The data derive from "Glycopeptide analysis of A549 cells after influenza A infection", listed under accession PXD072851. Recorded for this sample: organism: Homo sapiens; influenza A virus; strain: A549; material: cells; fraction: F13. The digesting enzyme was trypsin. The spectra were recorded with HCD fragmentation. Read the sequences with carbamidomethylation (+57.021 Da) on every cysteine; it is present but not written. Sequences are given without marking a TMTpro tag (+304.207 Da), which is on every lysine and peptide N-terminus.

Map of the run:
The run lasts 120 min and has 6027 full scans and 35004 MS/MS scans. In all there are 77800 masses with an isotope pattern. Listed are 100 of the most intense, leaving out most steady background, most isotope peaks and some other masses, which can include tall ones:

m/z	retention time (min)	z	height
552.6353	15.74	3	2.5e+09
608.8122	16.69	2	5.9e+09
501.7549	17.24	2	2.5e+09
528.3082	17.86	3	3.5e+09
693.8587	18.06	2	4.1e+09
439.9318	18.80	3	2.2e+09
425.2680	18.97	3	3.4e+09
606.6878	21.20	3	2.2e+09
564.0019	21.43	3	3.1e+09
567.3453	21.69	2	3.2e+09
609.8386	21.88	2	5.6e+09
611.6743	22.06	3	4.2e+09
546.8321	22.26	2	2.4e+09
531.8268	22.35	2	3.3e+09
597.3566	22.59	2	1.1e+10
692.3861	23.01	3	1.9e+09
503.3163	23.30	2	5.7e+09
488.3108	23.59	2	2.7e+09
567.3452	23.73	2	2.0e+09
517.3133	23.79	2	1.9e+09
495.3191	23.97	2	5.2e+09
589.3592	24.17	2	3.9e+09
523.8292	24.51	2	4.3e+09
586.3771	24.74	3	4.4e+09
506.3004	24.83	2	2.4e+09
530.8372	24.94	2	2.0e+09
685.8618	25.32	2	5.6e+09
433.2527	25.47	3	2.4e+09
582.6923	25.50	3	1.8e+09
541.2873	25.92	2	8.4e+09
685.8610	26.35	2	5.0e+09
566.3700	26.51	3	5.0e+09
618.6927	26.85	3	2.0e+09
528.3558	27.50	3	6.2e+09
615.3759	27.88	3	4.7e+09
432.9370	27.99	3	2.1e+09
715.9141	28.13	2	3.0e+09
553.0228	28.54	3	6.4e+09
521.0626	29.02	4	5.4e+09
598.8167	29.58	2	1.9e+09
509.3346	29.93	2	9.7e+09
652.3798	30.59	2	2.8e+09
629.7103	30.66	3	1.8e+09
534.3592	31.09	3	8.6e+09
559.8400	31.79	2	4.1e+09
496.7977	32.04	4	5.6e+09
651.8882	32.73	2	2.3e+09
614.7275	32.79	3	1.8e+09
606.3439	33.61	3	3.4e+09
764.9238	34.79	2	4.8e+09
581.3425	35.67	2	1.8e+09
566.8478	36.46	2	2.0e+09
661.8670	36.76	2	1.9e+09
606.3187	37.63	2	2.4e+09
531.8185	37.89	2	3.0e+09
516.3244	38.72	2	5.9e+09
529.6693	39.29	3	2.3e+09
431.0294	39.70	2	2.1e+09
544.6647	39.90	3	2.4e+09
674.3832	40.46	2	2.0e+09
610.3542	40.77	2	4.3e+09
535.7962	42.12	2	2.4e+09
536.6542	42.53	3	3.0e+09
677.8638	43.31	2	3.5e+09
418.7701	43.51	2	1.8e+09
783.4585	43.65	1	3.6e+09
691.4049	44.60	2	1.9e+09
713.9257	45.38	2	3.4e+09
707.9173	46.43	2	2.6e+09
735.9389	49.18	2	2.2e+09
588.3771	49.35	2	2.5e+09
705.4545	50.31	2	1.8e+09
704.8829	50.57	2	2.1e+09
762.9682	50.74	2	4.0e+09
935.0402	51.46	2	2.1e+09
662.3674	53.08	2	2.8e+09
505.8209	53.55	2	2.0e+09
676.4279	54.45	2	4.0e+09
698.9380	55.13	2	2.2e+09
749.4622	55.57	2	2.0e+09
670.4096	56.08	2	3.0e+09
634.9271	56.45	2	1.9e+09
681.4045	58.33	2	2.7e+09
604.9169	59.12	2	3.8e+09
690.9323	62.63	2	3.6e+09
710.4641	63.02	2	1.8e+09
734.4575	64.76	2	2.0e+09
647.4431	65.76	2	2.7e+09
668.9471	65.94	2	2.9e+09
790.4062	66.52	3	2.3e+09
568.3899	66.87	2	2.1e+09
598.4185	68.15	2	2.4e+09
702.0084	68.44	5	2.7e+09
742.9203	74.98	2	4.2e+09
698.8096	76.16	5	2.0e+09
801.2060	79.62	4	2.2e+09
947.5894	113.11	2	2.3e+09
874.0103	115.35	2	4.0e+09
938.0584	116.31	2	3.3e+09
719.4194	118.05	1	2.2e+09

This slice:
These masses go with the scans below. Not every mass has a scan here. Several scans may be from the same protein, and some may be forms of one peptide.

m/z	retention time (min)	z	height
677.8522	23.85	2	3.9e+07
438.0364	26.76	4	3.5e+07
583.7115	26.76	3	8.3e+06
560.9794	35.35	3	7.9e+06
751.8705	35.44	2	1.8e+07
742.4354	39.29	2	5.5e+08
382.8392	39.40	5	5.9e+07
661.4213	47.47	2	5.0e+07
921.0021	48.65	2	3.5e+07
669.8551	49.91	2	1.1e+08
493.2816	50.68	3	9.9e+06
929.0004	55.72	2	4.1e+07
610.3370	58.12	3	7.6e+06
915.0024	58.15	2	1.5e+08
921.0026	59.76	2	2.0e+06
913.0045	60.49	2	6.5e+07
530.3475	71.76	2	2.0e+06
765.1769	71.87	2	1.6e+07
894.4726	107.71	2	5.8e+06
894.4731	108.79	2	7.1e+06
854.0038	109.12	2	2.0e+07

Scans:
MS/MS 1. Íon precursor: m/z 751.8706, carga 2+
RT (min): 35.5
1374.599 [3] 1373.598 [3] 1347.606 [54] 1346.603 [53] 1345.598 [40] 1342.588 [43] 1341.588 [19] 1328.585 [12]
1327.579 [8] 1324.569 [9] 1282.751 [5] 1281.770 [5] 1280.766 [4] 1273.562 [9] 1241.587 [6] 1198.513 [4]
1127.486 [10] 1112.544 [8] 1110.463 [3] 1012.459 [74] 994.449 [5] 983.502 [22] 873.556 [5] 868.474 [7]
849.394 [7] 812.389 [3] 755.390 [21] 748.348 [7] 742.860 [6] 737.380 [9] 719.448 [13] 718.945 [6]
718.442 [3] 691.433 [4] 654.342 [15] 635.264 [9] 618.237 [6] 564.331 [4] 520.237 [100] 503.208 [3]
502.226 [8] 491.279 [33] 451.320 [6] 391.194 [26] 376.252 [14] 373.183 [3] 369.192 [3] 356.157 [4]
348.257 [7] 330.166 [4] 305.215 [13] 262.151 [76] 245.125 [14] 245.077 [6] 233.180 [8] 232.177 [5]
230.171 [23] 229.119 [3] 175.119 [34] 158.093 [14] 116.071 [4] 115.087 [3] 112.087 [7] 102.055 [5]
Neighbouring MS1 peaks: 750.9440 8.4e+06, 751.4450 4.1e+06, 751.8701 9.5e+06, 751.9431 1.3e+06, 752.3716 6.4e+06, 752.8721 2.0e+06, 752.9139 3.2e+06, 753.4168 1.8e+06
Fragment assignments: 520.237 is y4+, 262.151 is y2+, 1012.459 is y8+, 175.119 is y1+, 491.279 is b2+, 391.194 is y3+, 983.502 is b6+, 755.390 is b4+, 654.342 is b3+, 245.125 is y2-NH3+, 376.252 is b1+, 158.093 is y1-NH3+, 305.215 is tag ion, 1127.486 is y9+, 635.264 is y5+, 737.380 is b4-H2O+, 502.226 is y4-H2O+, 1112.544 is b7+, 112.087 is immonium R-NH3, 868.474 is b5+, 849.394 is y7+, 348.257 is a1+, 748.348 is y6+, 245.077 is internal DE, 618.237 is y5-NH3+, 742.860 is p-H2O++, 1241.587 is b8+, 994.449 is y8-H2O+, 102.055 is immonium E, 330.166 is internal TLD, 1110.463 is y9-NH3+, 229.119 is internal LD, 503.208 is y4-NH3+, 373.183 is y3-H2O+
Interpretation: ADYTLDEESR [60%]; alternatively ADYTIDEESR [35%]

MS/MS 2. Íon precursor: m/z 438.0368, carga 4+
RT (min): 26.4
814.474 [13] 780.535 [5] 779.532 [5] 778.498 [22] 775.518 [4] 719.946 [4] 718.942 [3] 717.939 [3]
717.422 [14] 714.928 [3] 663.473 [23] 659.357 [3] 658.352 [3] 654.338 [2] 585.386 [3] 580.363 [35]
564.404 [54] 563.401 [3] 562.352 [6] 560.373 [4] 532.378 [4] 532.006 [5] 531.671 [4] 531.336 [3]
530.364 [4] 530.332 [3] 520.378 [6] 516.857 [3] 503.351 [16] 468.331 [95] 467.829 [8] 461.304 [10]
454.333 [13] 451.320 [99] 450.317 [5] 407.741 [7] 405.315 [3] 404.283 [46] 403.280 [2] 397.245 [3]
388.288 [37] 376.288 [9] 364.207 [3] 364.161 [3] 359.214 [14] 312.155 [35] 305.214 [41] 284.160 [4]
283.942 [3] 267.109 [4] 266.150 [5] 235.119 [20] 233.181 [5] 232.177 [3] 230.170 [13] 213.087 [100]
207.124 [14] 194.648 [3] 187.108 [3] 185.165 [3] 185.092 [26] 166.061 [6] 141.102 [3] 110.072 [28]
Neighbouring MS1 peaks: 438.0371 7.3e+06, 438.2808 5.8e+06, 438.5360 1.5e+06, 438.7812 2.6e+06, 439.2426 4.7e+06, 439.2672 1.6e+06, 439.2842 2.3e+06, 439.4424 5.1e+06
Fragment assignments: 451.320 is y1+, 468.331 is b3++, 404.283 is b1+, 305.214 is tag ion, 580.363 is y2+, 110.072 is immonium H, 235.119 is internal PH, 503.351 is b2+, 359.214 is y3++, 207.124 is internal PH-CO, 717.422 is y3+, 814.474 is y4+, 376.288 is a1+, 407.741 is y4++, 562.352 is y2-H2O+, 532.378 is internal VK, 267.109 is internal HE, 530.364 is internal KP, 516.857 is b4++, 585.386 is b5++, 364.161 is internal PHE
Interpretation: VVKPHEK [99%]

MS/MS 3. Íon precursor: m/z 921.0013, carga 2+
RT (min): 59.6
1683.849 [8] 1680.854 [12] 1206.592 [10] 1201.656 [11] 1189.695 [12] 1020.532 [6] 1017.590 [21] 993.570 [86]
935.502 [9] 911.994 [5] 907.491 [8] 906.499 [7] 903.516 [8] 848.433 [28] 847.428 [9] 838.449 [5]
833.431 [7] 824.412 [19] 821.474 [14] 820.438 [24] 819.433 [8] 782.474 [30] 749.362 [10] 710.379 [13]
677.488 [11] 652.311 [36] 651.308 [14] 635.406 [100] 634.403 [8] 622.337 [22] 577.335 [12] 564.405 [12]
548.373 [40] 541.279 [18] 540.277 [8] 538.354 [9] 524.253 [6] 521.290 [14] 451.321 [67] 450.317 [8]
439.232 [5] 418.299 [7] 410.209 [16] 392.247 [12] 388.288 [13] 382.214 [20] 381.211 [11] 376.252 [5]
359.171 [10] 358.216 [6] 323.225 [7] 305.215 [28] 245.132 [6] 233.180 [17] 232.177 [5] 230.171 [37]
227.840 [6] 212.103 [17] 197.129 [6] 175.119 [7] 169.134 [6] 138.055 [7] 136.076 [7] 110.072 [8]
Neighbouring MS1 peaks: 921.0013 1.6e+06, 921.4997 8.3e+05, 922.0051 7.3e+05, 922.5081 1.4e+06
Fragment assignments: 635.406 is y3+, 451.321 is y1+, 548.373 is y2+, 305.215 is tag ion, 622.337 is b3+, 1017.590 is y7+, 824.412 is b4+, 521.290 is b2+, 821.474 is y5+, 392.247 is b1+, 1201.656 is y8-H2O+, 1206.592 is b8+, 903.516 is y6-NH3+, 1020.532 is b6+, 911.994 is p-H2O++
Interpretation: SETW[+15.9949]PVGESPK [90%]

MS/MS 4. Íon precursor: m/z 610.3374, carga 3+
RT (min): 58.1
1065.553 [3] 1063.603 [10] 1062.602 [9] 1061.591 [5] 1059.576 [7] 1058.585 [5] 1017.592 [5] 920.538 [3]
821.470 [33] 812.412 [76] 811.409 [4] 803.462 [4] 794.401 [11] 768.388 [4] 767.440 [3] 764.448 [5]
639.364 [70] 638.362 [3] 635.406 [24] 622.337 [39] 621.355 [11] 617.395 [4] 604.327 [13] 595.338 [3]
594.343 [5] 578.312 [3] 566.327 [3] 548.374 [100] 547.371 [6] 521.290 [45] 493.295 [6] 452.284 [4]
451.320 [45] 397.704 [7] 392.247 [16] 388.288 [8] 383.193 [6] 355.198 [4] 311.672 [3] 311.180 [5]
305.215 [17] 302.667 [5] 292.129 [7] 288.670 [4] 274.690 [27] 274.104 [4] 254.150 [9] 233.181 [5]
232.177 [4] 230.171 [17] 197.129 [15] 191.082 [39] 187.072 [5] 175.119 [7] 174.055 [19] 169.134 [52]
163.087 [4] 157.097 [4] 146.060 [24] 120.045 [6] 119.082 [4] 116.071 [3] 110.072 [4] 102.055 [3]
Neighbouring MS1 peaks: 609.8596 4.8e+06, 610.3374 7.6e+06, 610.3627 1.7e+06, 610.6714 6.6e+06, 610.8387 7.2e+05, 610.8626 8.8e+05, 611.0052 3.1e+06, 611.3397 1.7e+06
Fragment assignments: 548.374 is y2+, 521.290 is b2+, 451.320 is y1+, 622.337 is b3+, 821.470 is y5+, 274.690 is y2++, 635.406 is y3+, 305.215 is tag ion, 392.247 is b1+, 493.295 is a2+, 594.343 is a3+, 187.072 is internal GE, 764.448 is y4+, 617.395 is y3-H2O+, 274.104 is internal GES, 803.462 is y5-H2O+, 102.055 is immonium E, 1065.553 is b7+
Interpretation: SETWSIGESPK [99%]

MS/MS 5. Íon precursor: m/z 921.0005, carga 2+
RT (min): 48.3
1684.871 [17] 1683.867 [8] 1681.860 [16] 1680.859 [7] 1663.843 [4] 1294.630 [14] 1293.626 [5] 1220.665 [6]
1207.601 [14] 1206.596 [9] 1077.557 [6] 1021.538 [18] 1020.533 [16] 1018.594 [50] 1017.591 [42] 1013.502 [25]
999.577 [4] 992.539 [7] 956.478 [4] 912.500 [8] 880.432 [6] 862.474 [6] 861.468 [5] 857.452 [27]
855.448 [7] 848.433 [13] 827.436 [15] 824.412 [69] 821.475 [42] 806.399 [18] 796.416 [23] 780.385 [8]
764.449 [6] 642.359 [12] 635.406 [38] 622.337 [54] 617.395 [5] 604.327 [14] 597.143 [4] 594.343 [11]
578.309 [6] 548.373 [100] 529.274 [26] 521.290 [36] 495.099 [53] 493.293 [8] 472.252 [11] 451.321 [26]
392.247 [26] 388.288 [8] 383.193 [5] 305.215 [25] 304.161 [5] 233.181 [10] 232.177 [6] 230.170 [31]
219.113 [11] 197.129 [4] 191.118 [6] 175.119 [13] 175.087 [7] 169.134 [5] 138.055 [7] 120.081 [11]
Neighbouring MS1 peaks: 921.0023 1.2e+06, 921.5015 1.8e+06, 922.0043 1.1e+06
Same precursor as scan 3, but 11 min earlier. The peaks in common include scan 3's b4+, b6+, b8+, y1+, y2+, y3+, y5+ and y7+.
Fragment assignments: 548.373 is y2+, 824.412 is b4+, 622.337 is b3+, 1018.594 is y7+ isotope, 821.475 is y5+, 1017.591 is y7+, 635.406 is y3+, 521.290 is b2+, 451.321 is y1+, 392.247 is b1+, 305.215 is tag ion, 796.416 is a4+, 1021.538 is b6+ isotope, 806.399 is b4-H2O+, 1020.533 is b6+, 1207.601 is b8+ isotope, 604.327 is b3-H2O+, 594.343 is a3+, 1206.596 is b8+, 493.293 is a2+, 992.539 is a6+, 1077.557 is b7+, 764.449 is y4+, 1293.626 is b9+, 383.193 is internal PVGE, 169.134 is internal PV-CO, 617.395 is y3-H2O+, 197.129 is internal PV, 999.577 is y7-H2O+
Interpretation: SETW[+15.9949]PVGESPK [90%]

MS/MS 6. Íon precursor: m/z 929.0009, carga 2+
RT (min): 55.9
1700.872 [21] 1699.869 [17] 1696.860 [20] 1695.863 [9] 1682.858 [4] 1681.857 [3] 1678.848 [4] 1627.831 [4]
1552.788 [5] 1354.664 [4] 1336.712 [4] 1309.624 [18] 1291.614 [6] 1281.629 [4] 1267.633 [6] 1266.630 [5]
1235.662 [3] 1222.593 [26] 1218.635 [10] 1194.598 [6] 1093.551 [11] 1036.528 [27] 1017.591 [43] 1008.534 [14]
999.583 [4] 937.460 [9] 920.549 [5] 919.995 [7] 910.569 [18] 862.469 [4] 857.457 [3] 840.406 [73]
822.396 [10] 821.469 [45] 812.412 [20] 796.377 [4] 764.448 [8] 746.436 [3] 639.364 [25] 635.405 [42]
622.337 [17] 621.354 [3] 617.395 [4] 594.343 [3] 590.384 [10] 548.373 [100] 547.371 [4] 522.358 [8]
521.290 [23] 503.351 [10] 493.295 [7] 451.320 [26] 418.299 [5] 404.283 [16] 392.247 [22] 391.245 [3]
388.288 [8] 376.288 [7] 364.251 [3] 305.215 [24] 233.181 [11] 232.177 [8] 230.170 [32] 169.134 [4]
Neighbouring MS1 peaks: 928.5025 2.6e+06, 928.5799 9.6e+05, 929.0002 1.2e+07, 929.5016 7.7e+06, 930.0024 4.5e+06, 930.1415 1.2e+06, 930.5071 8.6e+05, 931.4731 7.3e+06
Relative to scan 3, this peptide measures about 16.00 Da heavier. Shared peaks include that scan's b1+, b2+, b3+, y1+, y2+, y3+, y5+ and y7+. Shifted by that mass: scan 3's b4+ to 840.406, b6+ to 1036.528, b8+ to 1222.593.
Fragment assignments: 548.373 is y2+, 840.406 is b4+, 821.469 is y5+, 1017.591 is y7+, 635.405 is y3+, 1036.528 is b6+, 451.320 is y1+, 1222.593 is b8+, 305.215 is tag ion, 521.290 is b2+, 392.247 is b1+, 812.412 is a4+, 1309.624 is b9+, 622.337 is b3+, 1008.534 is a6+, 1093.551 is b7+, 822.396 is b4-H2O+, 1218.635 is y8-NH3+, 937.460 is b5+, 764.448 is y4+, 919.995 is p-H2O++, 493.295 is a2+, 1194.598 is a8+, 1291.614 is b9-H2O+, 1281.629 is a9+, 1336.712 is y9+, 617.395 is y3-H2O+, 999.583 is y7-H2O+, 594.343 is a3+, 364.251 is a1+, 1235.662 is y8+, 746.436 is y4-H2O+
Interpretation: SETW[+31.9898]PVGESPK [90%]

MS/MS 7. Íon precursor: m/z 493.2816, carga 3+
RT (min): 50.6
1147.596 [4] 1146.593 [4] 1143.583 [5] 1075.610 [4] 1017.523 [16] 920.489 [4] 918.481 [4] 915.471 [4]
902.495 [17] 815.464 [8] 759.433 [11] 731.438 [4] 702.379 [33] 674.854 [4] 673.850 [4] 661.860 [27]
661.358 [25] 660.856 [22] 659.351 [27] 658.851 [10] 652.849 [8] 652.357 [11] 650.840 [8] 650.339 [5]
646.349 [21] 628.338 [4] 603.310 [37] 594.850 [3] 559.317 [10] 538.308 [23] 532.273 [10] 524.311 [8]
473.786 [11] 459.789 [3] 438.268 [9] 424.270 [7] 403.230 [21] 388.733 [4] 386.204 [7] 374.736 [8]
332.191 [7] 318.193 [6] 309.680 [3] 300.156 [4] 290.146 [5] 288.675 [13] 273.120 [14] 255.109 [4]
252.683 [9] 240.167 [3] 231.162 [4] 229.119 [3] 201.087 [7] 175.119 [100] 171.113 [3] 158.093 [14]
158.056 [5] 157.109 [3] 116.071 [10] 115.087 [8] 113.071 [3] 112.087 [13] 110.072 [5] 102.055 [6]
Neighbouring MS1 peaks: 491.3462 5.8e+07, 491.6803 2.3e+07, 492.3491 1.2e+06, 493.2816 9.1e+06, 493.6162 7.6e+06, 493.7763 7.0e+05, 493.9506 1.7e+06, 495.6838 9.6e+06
Fragment assignments: 175.119 is y1+, 603.310 is y5+, 702.379 is y6+, 538.308 is b7++, 646.349 is b3-NH3+, 403.230 is y3+, 902.495 is y8+, 1017.523 is y9+, 158.093 is y1-NH3+, 273.120 is y2-NH3+, 288.675 is b2++, 112.087 is immonium R-NH3, 473.786 is b6++, 759.433 is b4-NH3+, 652.357 is b9++, 559.317 is b2-NH3+, 532.273 is y4+, 438.268 is b5++, 815.464 is y7+, 201.087 is internal AE, 386.204 is y3-NH3+, 332.191 is b3++, 102.055 is immonium E, 290.146 is y2+, 1075.610 is b7+, 231.162 is b1++, 388.733 is b4++, 300.156 is internal VAE, 171.113 is internal VA, 157.109 is y1-H2O+, 594.850 is b8++, 229.119 is internal LD
Interpretation: RDSIVAELDR [99%]

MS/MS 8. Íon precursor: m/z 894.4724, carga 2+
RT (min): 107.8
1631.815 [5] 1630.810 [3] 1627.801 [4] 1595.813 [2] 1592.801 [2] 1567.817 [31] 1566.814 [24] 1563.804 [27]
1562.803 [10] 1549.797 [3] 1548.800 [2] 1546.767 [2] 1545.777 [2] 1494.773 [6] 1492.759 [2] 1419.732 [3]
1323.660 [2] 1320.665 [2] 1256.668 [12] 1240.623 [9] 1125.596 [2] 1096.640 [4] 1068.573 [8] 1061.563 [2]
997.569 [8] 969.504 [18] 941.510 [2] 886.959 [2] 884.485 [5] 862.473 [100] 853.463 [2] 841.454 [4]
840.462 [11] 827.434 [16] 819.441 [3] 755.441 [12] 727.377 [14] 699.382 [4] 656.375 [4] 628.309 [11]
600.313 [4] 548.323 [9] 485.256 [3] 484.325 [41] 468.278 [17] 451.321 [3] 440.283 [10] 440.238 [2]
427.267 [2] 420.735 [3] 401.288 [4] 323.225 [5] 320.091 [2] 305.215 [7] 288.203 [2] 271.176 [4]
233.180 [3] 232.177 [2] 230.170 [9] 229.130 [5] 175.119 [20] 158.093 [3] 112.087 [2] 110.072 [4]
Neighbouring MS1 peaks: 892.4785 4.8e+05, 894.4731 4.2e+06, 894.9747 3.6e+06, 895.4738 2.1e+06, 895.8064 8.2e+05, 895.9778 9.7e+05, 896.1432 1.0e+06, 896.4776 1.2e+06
Fragment assignments: 862.473 is p-CH4SO++, 484.325 is y4-CH4SO+, 175.119 is y1+, 969.504 is b5+, 468.278 is b1+, 727.377 is b3+, 755.441 is y7-CH4SO+, 1256.668 is y11-CH4SO+, 628.309 is b2+, 840.462 is b4+, 440.283 is a1+, 1240.623 is b8+, 548.323 is y4+, 1068.573 is b6+, 997.569 is y9-CH4SO+, 305.215 is tag ion, 884.485 is y8-CH4SO+, 699.382 is a3+, 600.313 is a2+, 1096.640 is y10-CH4SO+, 401.288 is y3+, 656.375 is y6-CH4SO+, 271.176 is y2-NH3+, 819.441 is y7+, 158.093 is y1-NH3+, 288.203 is y2+, 1323.660 is b9-CH4SO+, 1320.665 is y11+, 1125.596 is b7+, 112.087 is immonium R-NH3, 1595.813 is b11-H2O+, 1061.563 is y9+, 320.091 is internal GDM[+15.9949], 941.510 is a5+
Interpretation: YCVLEVGDM[+15.9949]LLR [45%]; alternatively YCVLEVGDM[+15.9949]ILR [25%]; alternatively YCVIEVGDM[+15.9949]ILR [25%]

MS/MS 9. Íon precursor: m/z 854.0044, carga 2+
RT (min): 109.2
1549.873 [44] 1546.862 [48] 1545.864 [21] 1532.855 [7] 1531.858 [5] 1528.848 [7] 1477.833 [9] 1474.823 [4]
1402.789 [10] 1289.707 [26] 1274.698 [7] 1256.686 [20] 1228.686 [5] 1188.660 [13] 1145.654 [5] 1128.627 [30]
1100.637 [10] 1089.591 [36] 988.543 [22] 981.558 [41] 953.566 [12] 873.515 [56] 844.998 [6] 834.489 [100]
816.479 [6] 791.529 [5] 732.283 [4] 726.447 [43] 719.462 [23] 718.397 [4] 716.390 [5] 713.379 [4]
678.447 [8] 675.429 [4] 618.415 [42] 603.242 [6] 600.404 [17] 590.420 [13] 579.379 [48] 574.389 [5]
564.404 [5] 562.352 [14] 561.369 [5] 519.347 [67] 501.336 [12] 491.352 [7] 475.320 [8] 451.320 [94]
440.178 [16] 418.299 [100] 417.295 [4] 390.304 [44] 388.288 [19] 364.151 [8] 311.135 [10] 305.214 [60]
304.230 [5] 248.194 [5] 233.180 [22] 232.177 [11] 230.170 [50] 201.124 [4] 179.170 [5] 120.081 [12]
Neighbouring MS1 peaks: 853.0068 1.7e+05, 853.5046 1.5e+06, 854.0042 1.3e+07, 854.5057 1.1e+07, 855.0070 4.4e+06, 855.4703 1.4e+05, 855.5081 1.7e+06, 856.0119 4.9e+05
Fragment assignments: 418.299 is b1+, 834.489 is b5+, 451.320 is y1+, 519.347 is b2+, 305.214 is tag ion, 873.515 is y4+, 579.379 is y2+, 390.304 is a1+, 726.447 is y3+, 618.415 is b3+, 981.558 is b6+, 1089.591 is y6+, 1128.627 is b7+, 1289.707 is y8+, 719.462 is b4+, 988.543 is y5+, 1256.686 is b8+, 600.404 is b3-H2O+, 562.352 is y2-NH3+, 1188.660 is y7+, 590.420 is a3+, 501.336 is b2-H2O+, 953.566 is a6+, 120.081 is immonium F, 1100.637 is a7+, 364.151 is internal TDF, 491.352 is a2+, 844.998 is p-H2O++, 816.479 is b5-H2O+, 561.369 is y2-H2O+, 1228.686 is a8+, 201.124 is internal TV
Interpretation: LTVTDFFQK [99%]

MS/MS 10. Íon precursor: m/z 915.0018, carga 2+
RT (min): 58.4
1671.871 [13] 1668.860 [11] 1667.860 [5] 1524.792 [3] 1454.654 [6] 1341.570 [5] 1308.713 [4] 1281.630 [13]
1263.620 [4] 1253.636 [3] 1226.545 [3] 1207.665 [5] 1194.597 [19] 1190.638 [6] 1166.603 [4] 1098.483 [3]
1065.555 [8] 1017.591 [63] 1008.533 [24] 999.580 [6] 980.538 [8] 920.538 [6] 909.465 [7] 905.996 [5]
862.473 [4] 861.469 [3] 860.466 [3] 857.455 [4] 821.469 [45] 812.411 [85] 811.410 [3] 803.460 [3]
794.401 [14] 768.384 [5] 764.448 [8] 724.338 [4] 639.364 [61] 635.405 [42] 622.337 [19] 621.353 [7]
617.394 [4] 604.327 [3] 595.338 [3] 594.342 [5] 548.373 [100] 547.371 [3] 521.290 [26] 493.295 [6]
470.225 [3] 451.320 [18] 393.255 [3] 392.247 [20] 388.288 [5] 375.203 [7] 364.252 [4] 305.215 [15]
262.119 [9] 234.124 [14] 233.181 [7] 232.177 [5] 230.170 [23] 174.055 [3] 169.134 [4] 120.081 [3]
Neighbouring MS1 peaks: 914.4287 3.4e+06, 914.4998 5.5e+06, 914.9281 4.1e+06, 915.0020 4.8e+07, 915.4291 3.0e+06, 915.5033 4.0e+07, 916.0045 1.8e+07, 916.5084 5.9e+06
The same neutral mass as scan 4, in a different charge state and at about the same time. Recurring here: that scan's b2+, b3+, b7+, y1+, y2+, y3+, y4+ and y5+.
Fragment assignments: 548.373 is y2+, 821.469 is y5+, 635.405 is y3+, 521.290 is b2+, 1008.533 is b6+, 392.247 is b1+, 1194.597 is b8+, 622.337 is b3+, 451.320 is y1+, 305.215 is tag ion, 1281.630 is b9+, 764.448 is y4+, 1065.555 is b7+, 980.538 is a6+, 1190.638 is y8-NH3+, 493.295 is a2+, 1207.665 is y8+, 905.996 is p-H2O++, 594.342 is a3+, 1263.620 is b9-H2O+, 1166.603 is a8+, 1308.713 is y9+, 364.252 is a1+, 617.394 is y3-H2O+, 1253.636 is a9+, 803.460 is y5-H2O+
Interpretation: SETWSIGESPK [99%]

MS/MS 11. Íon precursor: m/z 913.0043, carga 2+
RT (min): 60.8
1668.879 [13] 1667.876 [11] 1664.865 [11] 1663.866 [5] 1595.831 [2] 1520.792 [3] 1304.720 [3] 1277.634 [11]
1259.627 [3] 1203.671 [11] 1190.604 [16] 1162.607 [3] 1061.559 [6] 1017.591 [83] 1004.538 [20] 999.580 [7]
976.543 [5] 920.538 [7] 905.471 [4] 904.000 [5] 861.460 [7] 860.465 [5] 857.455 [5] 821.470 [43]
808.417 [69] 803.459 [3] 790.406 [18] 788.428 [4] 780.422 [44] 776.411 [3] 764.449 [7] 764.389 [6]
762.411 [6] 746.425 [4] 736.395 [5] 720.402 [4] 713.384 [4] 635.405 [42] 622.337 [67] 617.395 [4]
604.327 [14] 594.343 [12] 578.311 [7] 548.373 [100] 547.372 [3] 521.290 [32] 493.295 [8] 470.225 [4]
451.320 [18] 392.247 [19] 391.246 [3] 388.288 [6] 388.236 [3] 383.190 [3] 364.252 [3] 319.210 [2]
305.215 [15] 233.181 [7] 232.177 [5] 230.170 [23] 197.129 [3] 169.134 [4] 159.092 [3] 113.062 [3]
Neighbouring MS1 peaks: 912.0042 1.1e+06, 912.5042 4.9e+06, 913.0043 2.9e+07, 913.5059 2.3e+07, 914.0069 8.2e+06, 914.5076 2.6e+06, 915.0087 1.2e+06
Against scan 5, this peptide measures about 15.99 Da lighter. Recurring here: scan 5's b2+, b3+, y1+, y2+, y3+, y4+, y5+ and y7+. Shifted by that mass: scan 5's b4+ to 808.417, b6+ to 1004.538, b7+ to 1061.559, b8+ to 1190.604, b9+ to 1277.634.
Fragment assignments: 548.373 is y2+, 1017.591 is y7+, 808.417 is b4+, 622.337 is b3+, 780.422 is a4+, 821.470 is y5+, 635.405 is y3+, 521.290 is b2+, 1004.538 is b6+, 392.247 is b1+, 790.406 is b4-H2O+, 451.320 is y1+, 1190.604 is b8+, 305.215 is tag ion, 604.327 is b3-H2O+, 594.343 is a3+, 1203.671 is y8+, 1277.634 is b9+, 493.295 is a2+, 920.538 is y6+, 999.580 is y7-H2O+, 764.449 is y4+, 1061.559 is b7+, 976.543 is a6+, 904.000 is p-H2O++, 617.395 is y3-H2O+, 169.134 is internal PV-CO, 905.471 is b5+, 470.225 is internal PVGES, 159.092 is immonium W, 1304.720 is y9+, 1259.627 is b9-H2O+, 364.252 is a1+, 383.190 is internal PVGE, 197.129 is internal PV, 803.459 is y5-H2O+, 1162.607 is a8+
Interpretation: SETWPVGESPK [99%]

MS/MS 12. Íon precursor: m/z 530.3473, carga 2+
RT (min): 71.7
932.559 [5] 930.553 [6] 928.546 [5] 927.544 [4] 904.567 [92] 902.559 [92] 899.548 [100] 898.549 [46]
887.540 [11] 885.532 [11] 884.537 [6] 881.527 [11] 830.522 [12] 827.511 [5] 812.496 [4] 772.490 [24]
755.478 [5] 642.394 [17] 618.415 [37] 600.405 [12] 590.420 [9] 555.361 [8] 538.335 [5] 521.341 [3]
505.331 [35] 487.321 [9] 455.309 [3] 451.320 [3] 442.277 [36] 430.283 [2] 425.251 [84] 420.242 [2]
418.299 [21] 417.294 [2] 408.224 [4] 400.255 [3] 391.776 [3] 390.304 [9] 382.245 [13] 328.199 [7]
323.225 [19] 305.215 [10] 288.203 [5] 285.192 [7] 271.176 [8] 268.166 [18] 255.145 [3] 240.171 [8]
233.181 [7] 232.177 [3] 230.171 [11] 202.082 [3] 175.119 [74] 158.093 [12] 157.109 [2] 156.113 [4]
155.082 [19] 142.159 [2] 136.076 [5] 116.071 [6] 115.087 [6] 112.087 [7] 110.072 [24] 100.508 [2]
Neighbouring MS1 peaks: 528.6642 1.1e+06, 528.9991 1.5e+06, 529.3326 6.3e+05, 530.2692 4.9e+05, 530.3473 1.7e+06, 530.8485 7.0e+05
Fragment assignments: 425.251 is y4-NH3+, 175.119 is y1+, 618.415 is b3+, 442.277 is y4+, 505.331 is b2+, 772.490 is b5+, 418.299 is b1+, 155.082 is internal PG, 268.166 is internal LPG, 642.394 is y6+, 158.093 is y1-NH3+, 600.405 is b3-H2O+, 305.215 is tag ion, 390.304 is a1+, 487.321 is b2-H2O+, 590.420 is a3+, 271.176 is y2-NH3+, 555.361 is y5+, 112.087 is immonium R-NH3, 328.199 is y3-NH3+, 288.203 is y2+, 538.335 is y5-NH3+, 521.341 is p-H2O++, 157.109 is y1-H2O+
Interpretation: ISLPGIR [75%]; alternatively LSLPGLR [20%]

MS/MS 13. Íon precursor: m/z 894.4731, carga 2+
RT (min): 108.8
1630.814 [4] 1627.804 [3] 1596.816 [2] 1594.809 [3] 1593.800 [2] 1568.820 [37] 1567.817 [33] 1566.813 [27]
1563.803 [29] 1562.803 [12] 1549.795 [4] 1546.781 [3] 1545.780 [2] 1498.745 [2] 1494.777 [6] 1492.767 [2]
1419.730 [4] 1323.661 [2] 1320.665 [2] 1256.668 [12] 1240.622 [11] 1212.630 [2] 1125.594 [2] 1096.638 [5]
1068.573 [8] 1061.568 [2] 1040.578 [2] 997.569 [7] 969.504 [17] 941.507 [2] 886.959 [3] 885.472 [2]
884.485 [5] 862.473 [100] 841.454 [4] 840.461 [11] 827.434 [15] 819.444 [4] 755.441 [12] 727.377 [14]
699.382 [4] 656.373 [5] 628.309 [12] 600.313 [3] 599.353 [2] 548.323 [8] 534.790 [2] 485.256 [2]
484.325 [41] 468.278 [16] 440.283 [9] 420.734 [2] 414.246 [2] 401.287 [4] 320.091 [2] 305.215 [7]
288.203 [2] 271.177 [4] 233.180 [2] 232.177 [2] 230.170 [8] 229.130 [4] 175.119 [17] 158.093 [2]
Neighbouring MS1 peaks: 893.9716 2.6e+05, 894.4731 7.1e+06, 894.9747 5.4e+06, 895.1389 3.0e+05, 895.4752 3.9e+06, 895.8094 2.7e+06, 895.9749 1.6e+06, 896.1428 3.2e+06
Fragment assignments: 862.473 is p-CH4SO++, 484.325 is y4-CH4SO+, 175.119 is y1+, 969.504 is b5+, 468.278 is b1+, 727.377 is b3+, 1256.668 is y11-CH4SO+, 755.441 is y7-CH4SO+, 628.309 is b2+, 1240.622 is b8+, 840.461 is b4+, 440.283 is a1+, 1068.573 is b6+, 548.323 is y4+, 997.569 is y9-CH4SO+, 305.215 is tag ion, 1096.638 is y10-CH4SO+, 884.485 is y8-CH4SO+, 656.373 is y6-CH4SO+, 699.382 is a3+, 401.287 is y3+, 271.177 is y2-NH3+, 819.444 is y7+, 600.313 is a2+, 941.507 is a5+, 1040.578 is a6+, 1125.594 is b7+, 1320.665 is y11+, 158.093 is y1-NH3+, 288.203 is y2+, 320.091 is internal GDM[+15.9949], 885.472 is p-H2O++, 1212.630 is a8+, 1061.568 is y9+, 1323.661 is b9-CH4SO+, 599.353 is y5-CH4SO+
Interpretation: YCVLEVGDM[+15.9949]LLR [45%]; alternatively YCVLEVGDM[+15.9949]ILR [25%]; alternatively YCVIEVGDM[+15.9949]ILR [25%]

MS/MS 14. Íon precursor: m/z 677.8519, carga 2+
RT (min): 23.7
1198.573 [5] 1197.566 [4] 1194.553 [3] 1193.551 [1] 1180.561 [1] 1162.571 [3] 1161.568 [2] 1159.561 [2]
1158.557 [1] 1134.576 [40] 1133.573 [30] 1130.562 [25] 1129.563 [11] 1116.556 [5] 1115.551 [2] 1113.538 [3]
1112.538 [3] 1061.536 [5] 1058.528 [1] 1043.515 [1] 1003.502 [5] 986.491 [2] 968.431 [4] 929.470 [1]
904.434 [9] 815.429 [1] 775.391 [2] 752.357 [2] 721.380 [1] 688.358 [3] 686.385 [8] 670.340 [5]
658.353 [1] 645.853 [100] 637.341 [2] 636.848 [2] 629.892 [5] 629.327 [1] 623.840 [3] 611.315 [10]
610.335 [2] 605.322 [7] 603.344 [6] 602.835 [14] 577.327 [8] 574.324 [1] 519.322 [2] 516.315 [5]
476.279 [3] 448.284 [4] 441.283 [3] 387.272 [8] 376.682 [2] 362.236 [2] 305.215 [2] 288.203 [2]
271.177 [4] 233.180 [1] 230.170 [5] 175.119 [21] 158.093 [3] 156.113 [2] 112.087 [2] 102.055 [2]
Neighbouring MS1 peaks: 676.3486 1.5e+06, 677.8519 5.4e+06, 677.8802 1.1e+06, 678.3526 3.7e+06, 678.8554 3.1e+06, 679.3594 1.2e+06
Fragment assignments: 645.853 is p-CH4SO++, 175.119 is y1+, 904.434 is b6-CH4SO+, 387.272 is y3+, 686.385 is y6-CH4SO+, 577.327 is a3+, 605.322 is b3+, 603.344 is y5+, 516.315 is y4+, 1003.502 is b7-CH4SO+, 271.177 is y2-NH3+, 448.284 is a2+, 968.431 is b6+, 1162.571 is b8-H2O+, 476.279 is b2+, 688.358 is b4-CH4SO+, 158.093 is y1-NH3+, 362.236 is b1+, 305.215 is tag ion, 288.203 is y2+, 102.055 is immonium E, 775.391 is b5-CH4SO+, 752.357 is b4+, 112.087 is immonium R-NH3, 929.470 is y8-CH4SO+, 815.429 is y7-CH4SO+
Interpretation: GNEM[+15.9949]SEVLR [99%]

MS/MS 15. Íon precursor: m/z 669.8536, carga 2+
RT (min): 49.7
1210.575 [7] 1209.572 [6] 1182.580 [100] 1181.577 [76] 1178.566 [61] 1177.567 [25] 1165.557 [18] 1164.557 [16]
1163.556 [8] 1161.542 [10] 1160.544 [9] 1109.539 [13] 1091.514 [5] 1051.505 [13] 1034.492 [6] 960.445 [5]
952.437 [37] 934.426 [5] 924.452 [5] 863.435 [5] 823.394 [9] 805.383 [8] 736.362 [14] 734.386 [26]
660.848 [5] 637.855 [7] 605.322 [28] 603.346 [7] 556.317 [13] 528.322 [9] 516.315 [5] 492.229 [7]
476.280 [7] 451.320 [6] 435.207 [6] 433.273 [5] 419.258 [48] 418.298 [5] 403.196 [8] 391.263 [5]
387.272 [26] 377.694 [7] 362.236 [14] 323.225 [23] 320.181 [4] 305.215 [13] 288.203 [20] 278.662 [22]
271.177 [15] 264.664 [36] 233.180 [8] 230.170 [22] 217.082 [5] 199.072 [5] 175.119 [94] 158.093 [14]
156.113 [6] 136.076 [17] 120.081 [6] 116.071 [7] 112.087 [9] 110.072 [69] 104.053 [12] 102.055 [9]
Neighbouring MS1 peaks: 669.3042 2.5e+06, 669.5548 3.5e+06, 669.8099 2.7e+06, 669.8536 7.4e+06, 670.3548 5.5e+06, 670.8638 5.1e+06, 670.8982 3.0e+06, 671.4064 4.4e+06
Against scan 14, this peptide measures about 16.00 Da lighter. The peaks in common include scan 14's b1+, b2+, b3+, y1+, y2+, y3+, y4+ and y5+. Shifted by that mass: scan 14's b4+ to 736.362, b6+ to 952.437.
Fragment assignments: 175.119 is y1+, 952.437 is b6+, 605.322 is b3+, 387.272 is y3+, 734.386 is y6+, 288.203 is y2+, 271.177 is y2-NH3+, 362.236 is b1+, 158.093 is y1-NH3+, 736.362 is b4+, 305.215 is tag ion, 1051.505 is b7+, 104.053 is immonium M, 823.394 is b5+, 112.087 is immonium R-NH3, 102.055 is immonium E, 805.383 is b5-H2O+, 603.346 is y5+, 476.280 is b2+, 863.435 is y7+, 516.315 is y4+, 660.848 is p-H2O++, 960.445 is y8-NH3+, 934.426 is b6-H2O+
Interpretation: GNEMSEVLR [99%]

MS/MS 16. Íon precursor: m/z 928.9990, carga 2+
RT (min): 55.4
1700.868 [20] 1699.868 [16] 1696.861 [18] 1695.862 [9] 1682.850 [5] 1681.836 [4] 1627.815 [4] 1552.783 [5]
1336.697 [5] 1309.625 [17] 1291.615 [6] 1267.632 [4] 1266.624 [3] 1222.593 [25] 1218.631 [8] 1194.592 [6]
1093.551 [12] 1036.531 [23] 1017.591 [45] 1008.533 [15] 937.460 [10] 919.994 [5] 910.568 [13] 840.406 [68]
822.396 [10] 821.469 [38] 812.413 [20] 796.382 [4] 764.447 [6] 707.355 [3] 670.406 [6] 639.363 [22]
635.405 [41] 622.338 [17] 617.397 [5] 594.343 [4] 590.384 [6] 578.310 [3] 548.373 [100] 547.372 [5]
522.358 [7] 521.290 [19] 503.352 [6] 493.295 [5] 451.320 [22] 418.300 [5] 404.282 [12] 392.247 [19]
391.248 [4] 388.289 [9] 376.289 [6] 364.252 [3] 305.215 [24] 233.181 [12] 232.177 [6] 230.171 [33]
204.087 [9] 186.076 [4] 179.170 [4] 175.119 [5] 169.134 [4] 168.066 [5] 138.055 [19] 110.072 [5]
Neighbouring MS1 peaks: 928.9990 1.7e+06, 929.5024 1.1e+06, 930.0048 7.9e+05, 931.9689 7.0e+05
Same precursor as scan 6. Shared peaks include scan 6's b9+, y1+, y2+, y3+, y4+, y5+, y7+ and y9+.
Fragment assignments: 548.373 is y2+, 840.406 is b4+, 1017.591 is y7+, 635.405 is y3+, 821.469 is y5+, 1222.593 is b8+, 305.215 is tag ion, 1036.531 is b6+, 451.320 is y1+, 812.413 is a4+, 521.290 is b2+, 392.247 is b1+, 622.338 is b3+, 1309.625 is b9+, 1008.533 is a6+, 1093.551 is b7+, 937.460 is b5+, 822.396 is b4-H2O+, 1218.631 is y8-NH3+, 1291.615 is b9-H2O+, 764.447 is y4+, 1194.592 is a8+, 919.994 is p-H2O++, 493.295 is a2+, 617.397 is y3-H2O+, 1336.697 is y9+, 594.343 is a3+, 364.252 is a1+
Interpretation: SETW[+31.9898]PVGESPK [90%]

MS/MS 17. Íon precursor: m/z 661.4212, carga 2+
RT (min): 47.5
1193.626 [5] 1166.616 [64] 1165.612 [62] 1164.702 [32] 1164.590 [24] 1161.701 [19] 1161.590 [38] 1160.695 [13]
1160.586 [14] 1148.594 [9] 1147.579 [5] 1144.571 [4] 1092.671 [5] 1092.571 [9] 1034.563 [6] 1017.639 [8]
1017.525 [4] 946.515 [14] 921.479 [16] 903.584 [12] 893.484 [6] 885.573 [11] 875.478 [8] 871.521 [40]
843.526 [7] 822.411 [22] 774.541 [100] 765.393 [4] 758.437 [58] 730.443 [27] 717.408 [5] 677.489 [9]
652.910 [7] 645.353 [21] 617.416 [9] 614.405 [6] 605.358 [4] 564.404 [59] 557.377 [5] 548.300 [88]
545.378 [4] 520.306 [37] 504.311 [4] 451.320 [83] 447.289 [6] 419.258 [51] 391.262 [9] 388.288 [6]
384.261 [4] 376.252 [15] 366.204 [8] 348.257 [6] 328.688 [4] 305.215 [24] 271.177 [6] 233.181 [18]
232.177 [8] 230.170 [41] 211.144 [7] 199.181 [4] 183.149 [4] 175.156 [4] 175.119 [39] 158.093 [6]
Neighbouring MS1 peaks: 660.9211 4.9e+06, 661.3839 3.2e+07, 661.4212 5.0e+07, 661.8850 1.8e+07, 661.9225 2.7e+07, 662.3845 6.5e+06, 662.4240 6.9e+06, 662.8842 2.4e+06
Fragment assignments: 774.541 is y4+, 548.300 is b3+, 451.320 is y1+, 564.404 is y2+, 758.437 is b5+, 419.258 is b2+, 871.521 is b6+, 520.306 is a3+, 730.443 is a5+, 305.215 is tag ion, 645.353 is b4+, 903.584 is y5+, 885.573 is y5-H2O+, 677.489 is y3+, 391.262 is a2+, 652.910 is p-NH3++, 843.526 is a6+, 211.144 is internal PL, 183.149 is internal PL-CO
Interpretation: GGEPLLK [95%]
Probable co-eluting peptide: AAGTCGVLLR [z=2] - 175.119 is y1+, 447.289 is b2+, 504.311 is b3+, 557.377 is y5+, 605.358 is b4+, 717.408 is y6+, 765.393 is b5+, 822.411 is b6+, 875.478 is y8+, 921.479 is b7+, 946.515 is y9+, 1034.563 is b8+

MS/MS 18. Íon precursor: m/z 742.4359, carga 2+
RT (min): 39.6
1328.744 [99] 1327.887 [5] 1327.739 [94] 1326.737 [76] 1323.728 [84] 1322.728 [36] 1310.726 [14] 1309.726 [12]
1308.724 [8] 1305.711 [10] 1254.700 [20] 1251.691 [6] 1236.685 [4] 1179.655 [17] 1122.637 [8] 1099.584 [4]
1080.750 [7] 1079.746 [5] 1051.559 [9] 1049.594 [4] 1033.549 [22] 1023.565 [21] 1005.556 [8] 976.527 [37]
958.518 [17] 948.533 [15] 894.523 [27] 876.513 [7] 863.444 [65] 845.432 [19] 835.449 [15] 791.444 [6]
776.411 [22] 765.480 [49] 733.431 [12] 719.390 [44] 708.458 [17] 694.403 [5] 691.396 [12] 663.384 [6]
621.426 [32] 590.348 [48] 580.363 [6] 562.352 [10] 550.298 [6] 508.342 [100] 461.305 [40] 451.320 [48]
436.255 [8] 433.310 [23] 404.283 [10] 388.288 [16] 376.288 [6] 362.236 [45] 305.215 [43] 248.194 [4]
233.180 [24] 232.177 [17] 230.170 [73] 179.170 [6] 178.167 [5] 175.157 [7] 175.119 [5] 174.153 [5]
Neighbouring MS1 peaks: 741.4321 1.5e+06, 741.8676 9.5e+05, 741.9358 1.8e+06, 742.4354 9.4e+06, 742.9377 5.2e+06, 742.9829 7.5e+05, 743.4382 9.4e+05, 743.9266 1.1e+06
Fragment assignments: 508.342 is y2+, 863.444 is b6+, 765.480 is y5+, 451.320 is y1+, 590.348 is b3+, 362.236 is b1+, 719.390 is b4+, 305.215 is tag ion, 461.305 is b2+, 976.527 is b7+, 621.426 is y3+, 894.523 is y6+, 433.310 is a2+, 776.411 is b5+, 1033.549 is b8+, 1023.565 is y7+, 845.432 is b6-H2O+, 708.458 is y4+, 958.518 is b7-H2O+, 948.533 is a7+, 835.449 is a6+, 691.396 is a4+, 733.431 is p-H2O++, 562.352 is a3+, 1005.556 is y7-H2O+, 1122.637 is y8+, 876.513 is y6-H2O+
Interpretation: GVEEGSIGK [99%]

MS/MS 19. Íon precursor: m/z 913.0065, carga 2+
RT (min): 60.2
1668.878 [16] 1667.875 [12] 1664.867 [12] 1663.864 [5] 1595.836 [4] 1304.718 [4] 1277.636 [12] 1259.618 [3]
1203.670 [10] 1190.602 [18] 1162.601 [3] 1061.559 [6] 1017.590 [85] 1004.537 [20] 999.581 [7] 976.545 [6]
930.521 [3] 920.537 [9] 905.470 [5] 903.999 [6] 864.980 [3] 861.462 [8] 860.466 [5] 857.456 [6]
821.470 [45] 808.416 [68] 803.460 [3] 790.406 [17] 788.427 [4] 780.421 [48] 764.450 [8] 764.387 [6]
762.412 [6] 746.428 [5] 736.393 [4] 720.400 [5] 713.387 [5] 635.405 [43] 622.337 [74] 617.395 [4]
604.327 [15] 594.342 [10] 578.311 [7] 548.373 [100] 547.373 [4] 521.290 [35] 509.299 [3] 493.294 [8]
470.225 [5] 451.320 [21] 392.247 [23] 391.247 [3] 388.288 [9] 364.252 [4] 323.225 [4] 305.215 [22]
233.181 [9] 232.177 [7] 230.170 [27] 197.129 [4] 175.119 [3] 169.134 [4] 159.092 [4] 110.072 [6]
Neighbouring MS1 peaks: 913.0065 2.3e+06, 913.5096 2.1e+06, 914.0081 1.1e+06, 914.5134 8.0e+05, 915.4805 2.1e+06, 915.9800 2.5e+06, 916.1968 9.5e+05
Same precursor as scan 11. Shared peaks include that scan's y2+, y3+, y4+, y5+, y6+, y7+, y8+ and y9+.
Fragment assignments: 548.373 is y2+, 1017.590 is y7+, 622.337 is b3+, 808.416 is b4+, 780.421 is a4+, 821.470 is y5+, 635.405 is y3+, 521.290 is b2+, 392.247 is b1+, 305.215 is tag ion, 451.320 is y1+, 1004.537 is b6+, 1190.602 is b8+, 790.406 is b4-H2O+, 604.327 is b3-H2O+, 1277.636 is b9+, 1203.670 is y8+, 594.342 is a3+, 920.537 is y6+, 493.294 is a2+, 764.450 is y4+, 999.581 is y7-H2O+, 903.999 is p-H2O++, 1061.559 is b7+, 976.545 is a6+, 905.470 is b5+, 470.225 is internal PVGES, 1304.718 is y9+, 169.134 is internal PV-CO, 197.129 is internal PV, 617.395 is y3-H2O+, 159.092 is immonium W, 364.252 is a1+, 1162.601 is a8+, 803.460 is y5-H2O+, 509.299 is y7++, 1259.618 is b9-H2O+
Interpretation: SETWPVGESPK [99%]

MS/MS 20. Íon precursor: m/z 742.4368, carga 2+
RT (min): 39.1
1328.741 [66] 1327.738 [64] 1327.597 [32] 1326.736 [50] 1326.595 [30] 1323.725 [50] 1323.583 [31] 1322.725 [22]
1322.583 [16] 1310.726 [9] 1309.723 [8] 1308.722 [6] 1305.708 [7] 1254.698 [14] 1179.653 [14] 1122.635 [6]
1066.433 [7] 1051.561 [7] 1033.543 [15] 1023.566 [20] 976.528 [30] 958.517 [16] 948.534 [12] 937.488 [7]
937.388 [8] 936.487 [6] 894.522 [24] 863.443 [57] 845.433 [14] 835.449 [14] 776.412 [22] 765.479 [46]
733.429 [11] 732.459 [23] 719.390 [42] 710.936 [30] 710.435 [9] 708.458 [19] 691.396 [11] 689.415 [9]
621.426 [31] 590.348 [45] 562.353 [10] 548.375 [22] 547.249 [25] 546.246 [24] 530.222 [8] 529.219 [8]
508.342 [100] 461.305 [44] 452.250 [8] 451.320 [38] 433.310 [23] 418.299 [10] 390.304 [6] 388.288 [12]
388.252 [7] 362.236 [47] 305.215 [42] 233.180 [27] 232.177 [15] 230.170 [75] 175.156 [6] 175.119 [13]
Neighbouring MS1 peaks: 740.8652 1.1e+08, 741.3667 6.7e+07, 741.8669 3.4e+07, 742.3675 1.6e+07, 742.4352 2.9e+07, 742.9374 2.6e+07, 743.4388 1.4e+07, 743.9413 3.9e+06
Same precursor as scan 18. Shared peaks include scan 18's y1+, y2+, y3+, y4+, y5+, y6+, y7+ and y8+.
Fragment assignments: 508.342 is y2+, 863.443 is b6+, 362.236 is b1+, 765.479 is y5+, 590.348 is b3+, 461.305 is b2+, 719.390 is b4+, 305.215 is tag ion, 451.320 is y1+, 621.426 is y3+, 976.528 is b7+, 894.522 is y6+, 433.310 is a2+, 776.412 is b5+, 1023.566 is y7+, 708.458 is y4+, 958.517 is b7-H2O+, 1033.543 is b8+, 845.433 is b6-H2O+, 835.449 is a6+, 948.534 is a7+, 733.429 is p-H2O++, 691.396 is a4+, 562.353 is a3+, 1122.635 is y8+
Interpretation: GVEEGSIGK [99%]

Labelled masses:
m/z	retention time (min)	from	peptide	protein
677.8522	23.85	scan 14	GNEM[+15.9949]SEVLR	ATP6V1A
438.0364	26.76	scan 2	VVKPHEK	Polymerase acidic protein (A0A516TQ71)
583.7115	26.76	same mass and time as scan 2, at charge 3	VVKPHEK	Polymerase acidic protein (A0A516TQ71)
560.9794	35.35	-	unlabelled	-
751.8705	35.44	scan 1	ADYTLDEESR (I or L uncertain)	Polymerase acidic protein (A0A516TQ71)
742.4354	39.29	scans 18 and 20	GVEEGSIGK	Polymerase acidic protein (A0A516TQ71)
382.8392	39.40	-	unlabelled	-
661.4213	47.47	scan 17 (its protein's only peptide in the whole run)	GGEPLLK	MME (rests on one peptide)
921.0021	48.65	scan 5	SETW[+15.9949]PVGESPK	Polymerase acidic protein (A0A516TQ71)
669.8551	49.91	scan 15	GNEMSEVLR	ATP6V1A
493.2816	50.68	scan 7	RDSIVAELDR	COPE
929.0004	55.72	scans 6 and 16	SETW[+31.9898]PVGESPK	Polymerase acidic protein (A0A516TQ71)
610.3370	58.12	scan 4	SETWSIGESPK	a variant or close relative of Polymerase acidic protein (A0A516TQ71)
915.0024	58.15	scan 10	SETWSIGESPK	a variant or close relative of Polymerase acidic protein (A0A516TQ71)
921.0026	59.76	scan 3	SETW[+15.9949]PVGESPK	Polymerase acidic protein (A0A516TQ71)
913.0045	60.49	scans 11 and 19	SETWPVGESPK	Polymerase acidic protein (A0A516TQ71)
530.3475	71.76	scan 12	ISLPGIR (I or L uncertain)	RHPN2 (or a close relative)
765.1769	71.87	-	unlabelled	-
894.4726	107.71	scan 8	YCVLEVGDM[+15.9949]LLR (I or L uncertain)	Polymerase acidic protein (A0A516TQ71)
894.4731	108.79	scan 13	YCVLEVGDM[+15.9949]LLR (I or L uncertain)	Polymerase acidic protein (A0A516TQ71)
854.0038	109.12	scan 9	LTVTDFFQK	RHPN2

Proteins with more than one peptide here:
- Scans 1, 2, 3, 4, 5, 6, 8, 10, 11, 13, 16, 18, 19 and 20: 6 peptides of Polymerase acidic protein (PA, A0A516TQ71, Influenza A virus) or of its close relatives.
- Scans 9 and 12: 2 peptides of Rhophilin-2 (RHPN2, Q8IUC4). These scans cover residues 295-301 and 490-498 of its 686 residues. 1 of the peptides could also come from a close relative.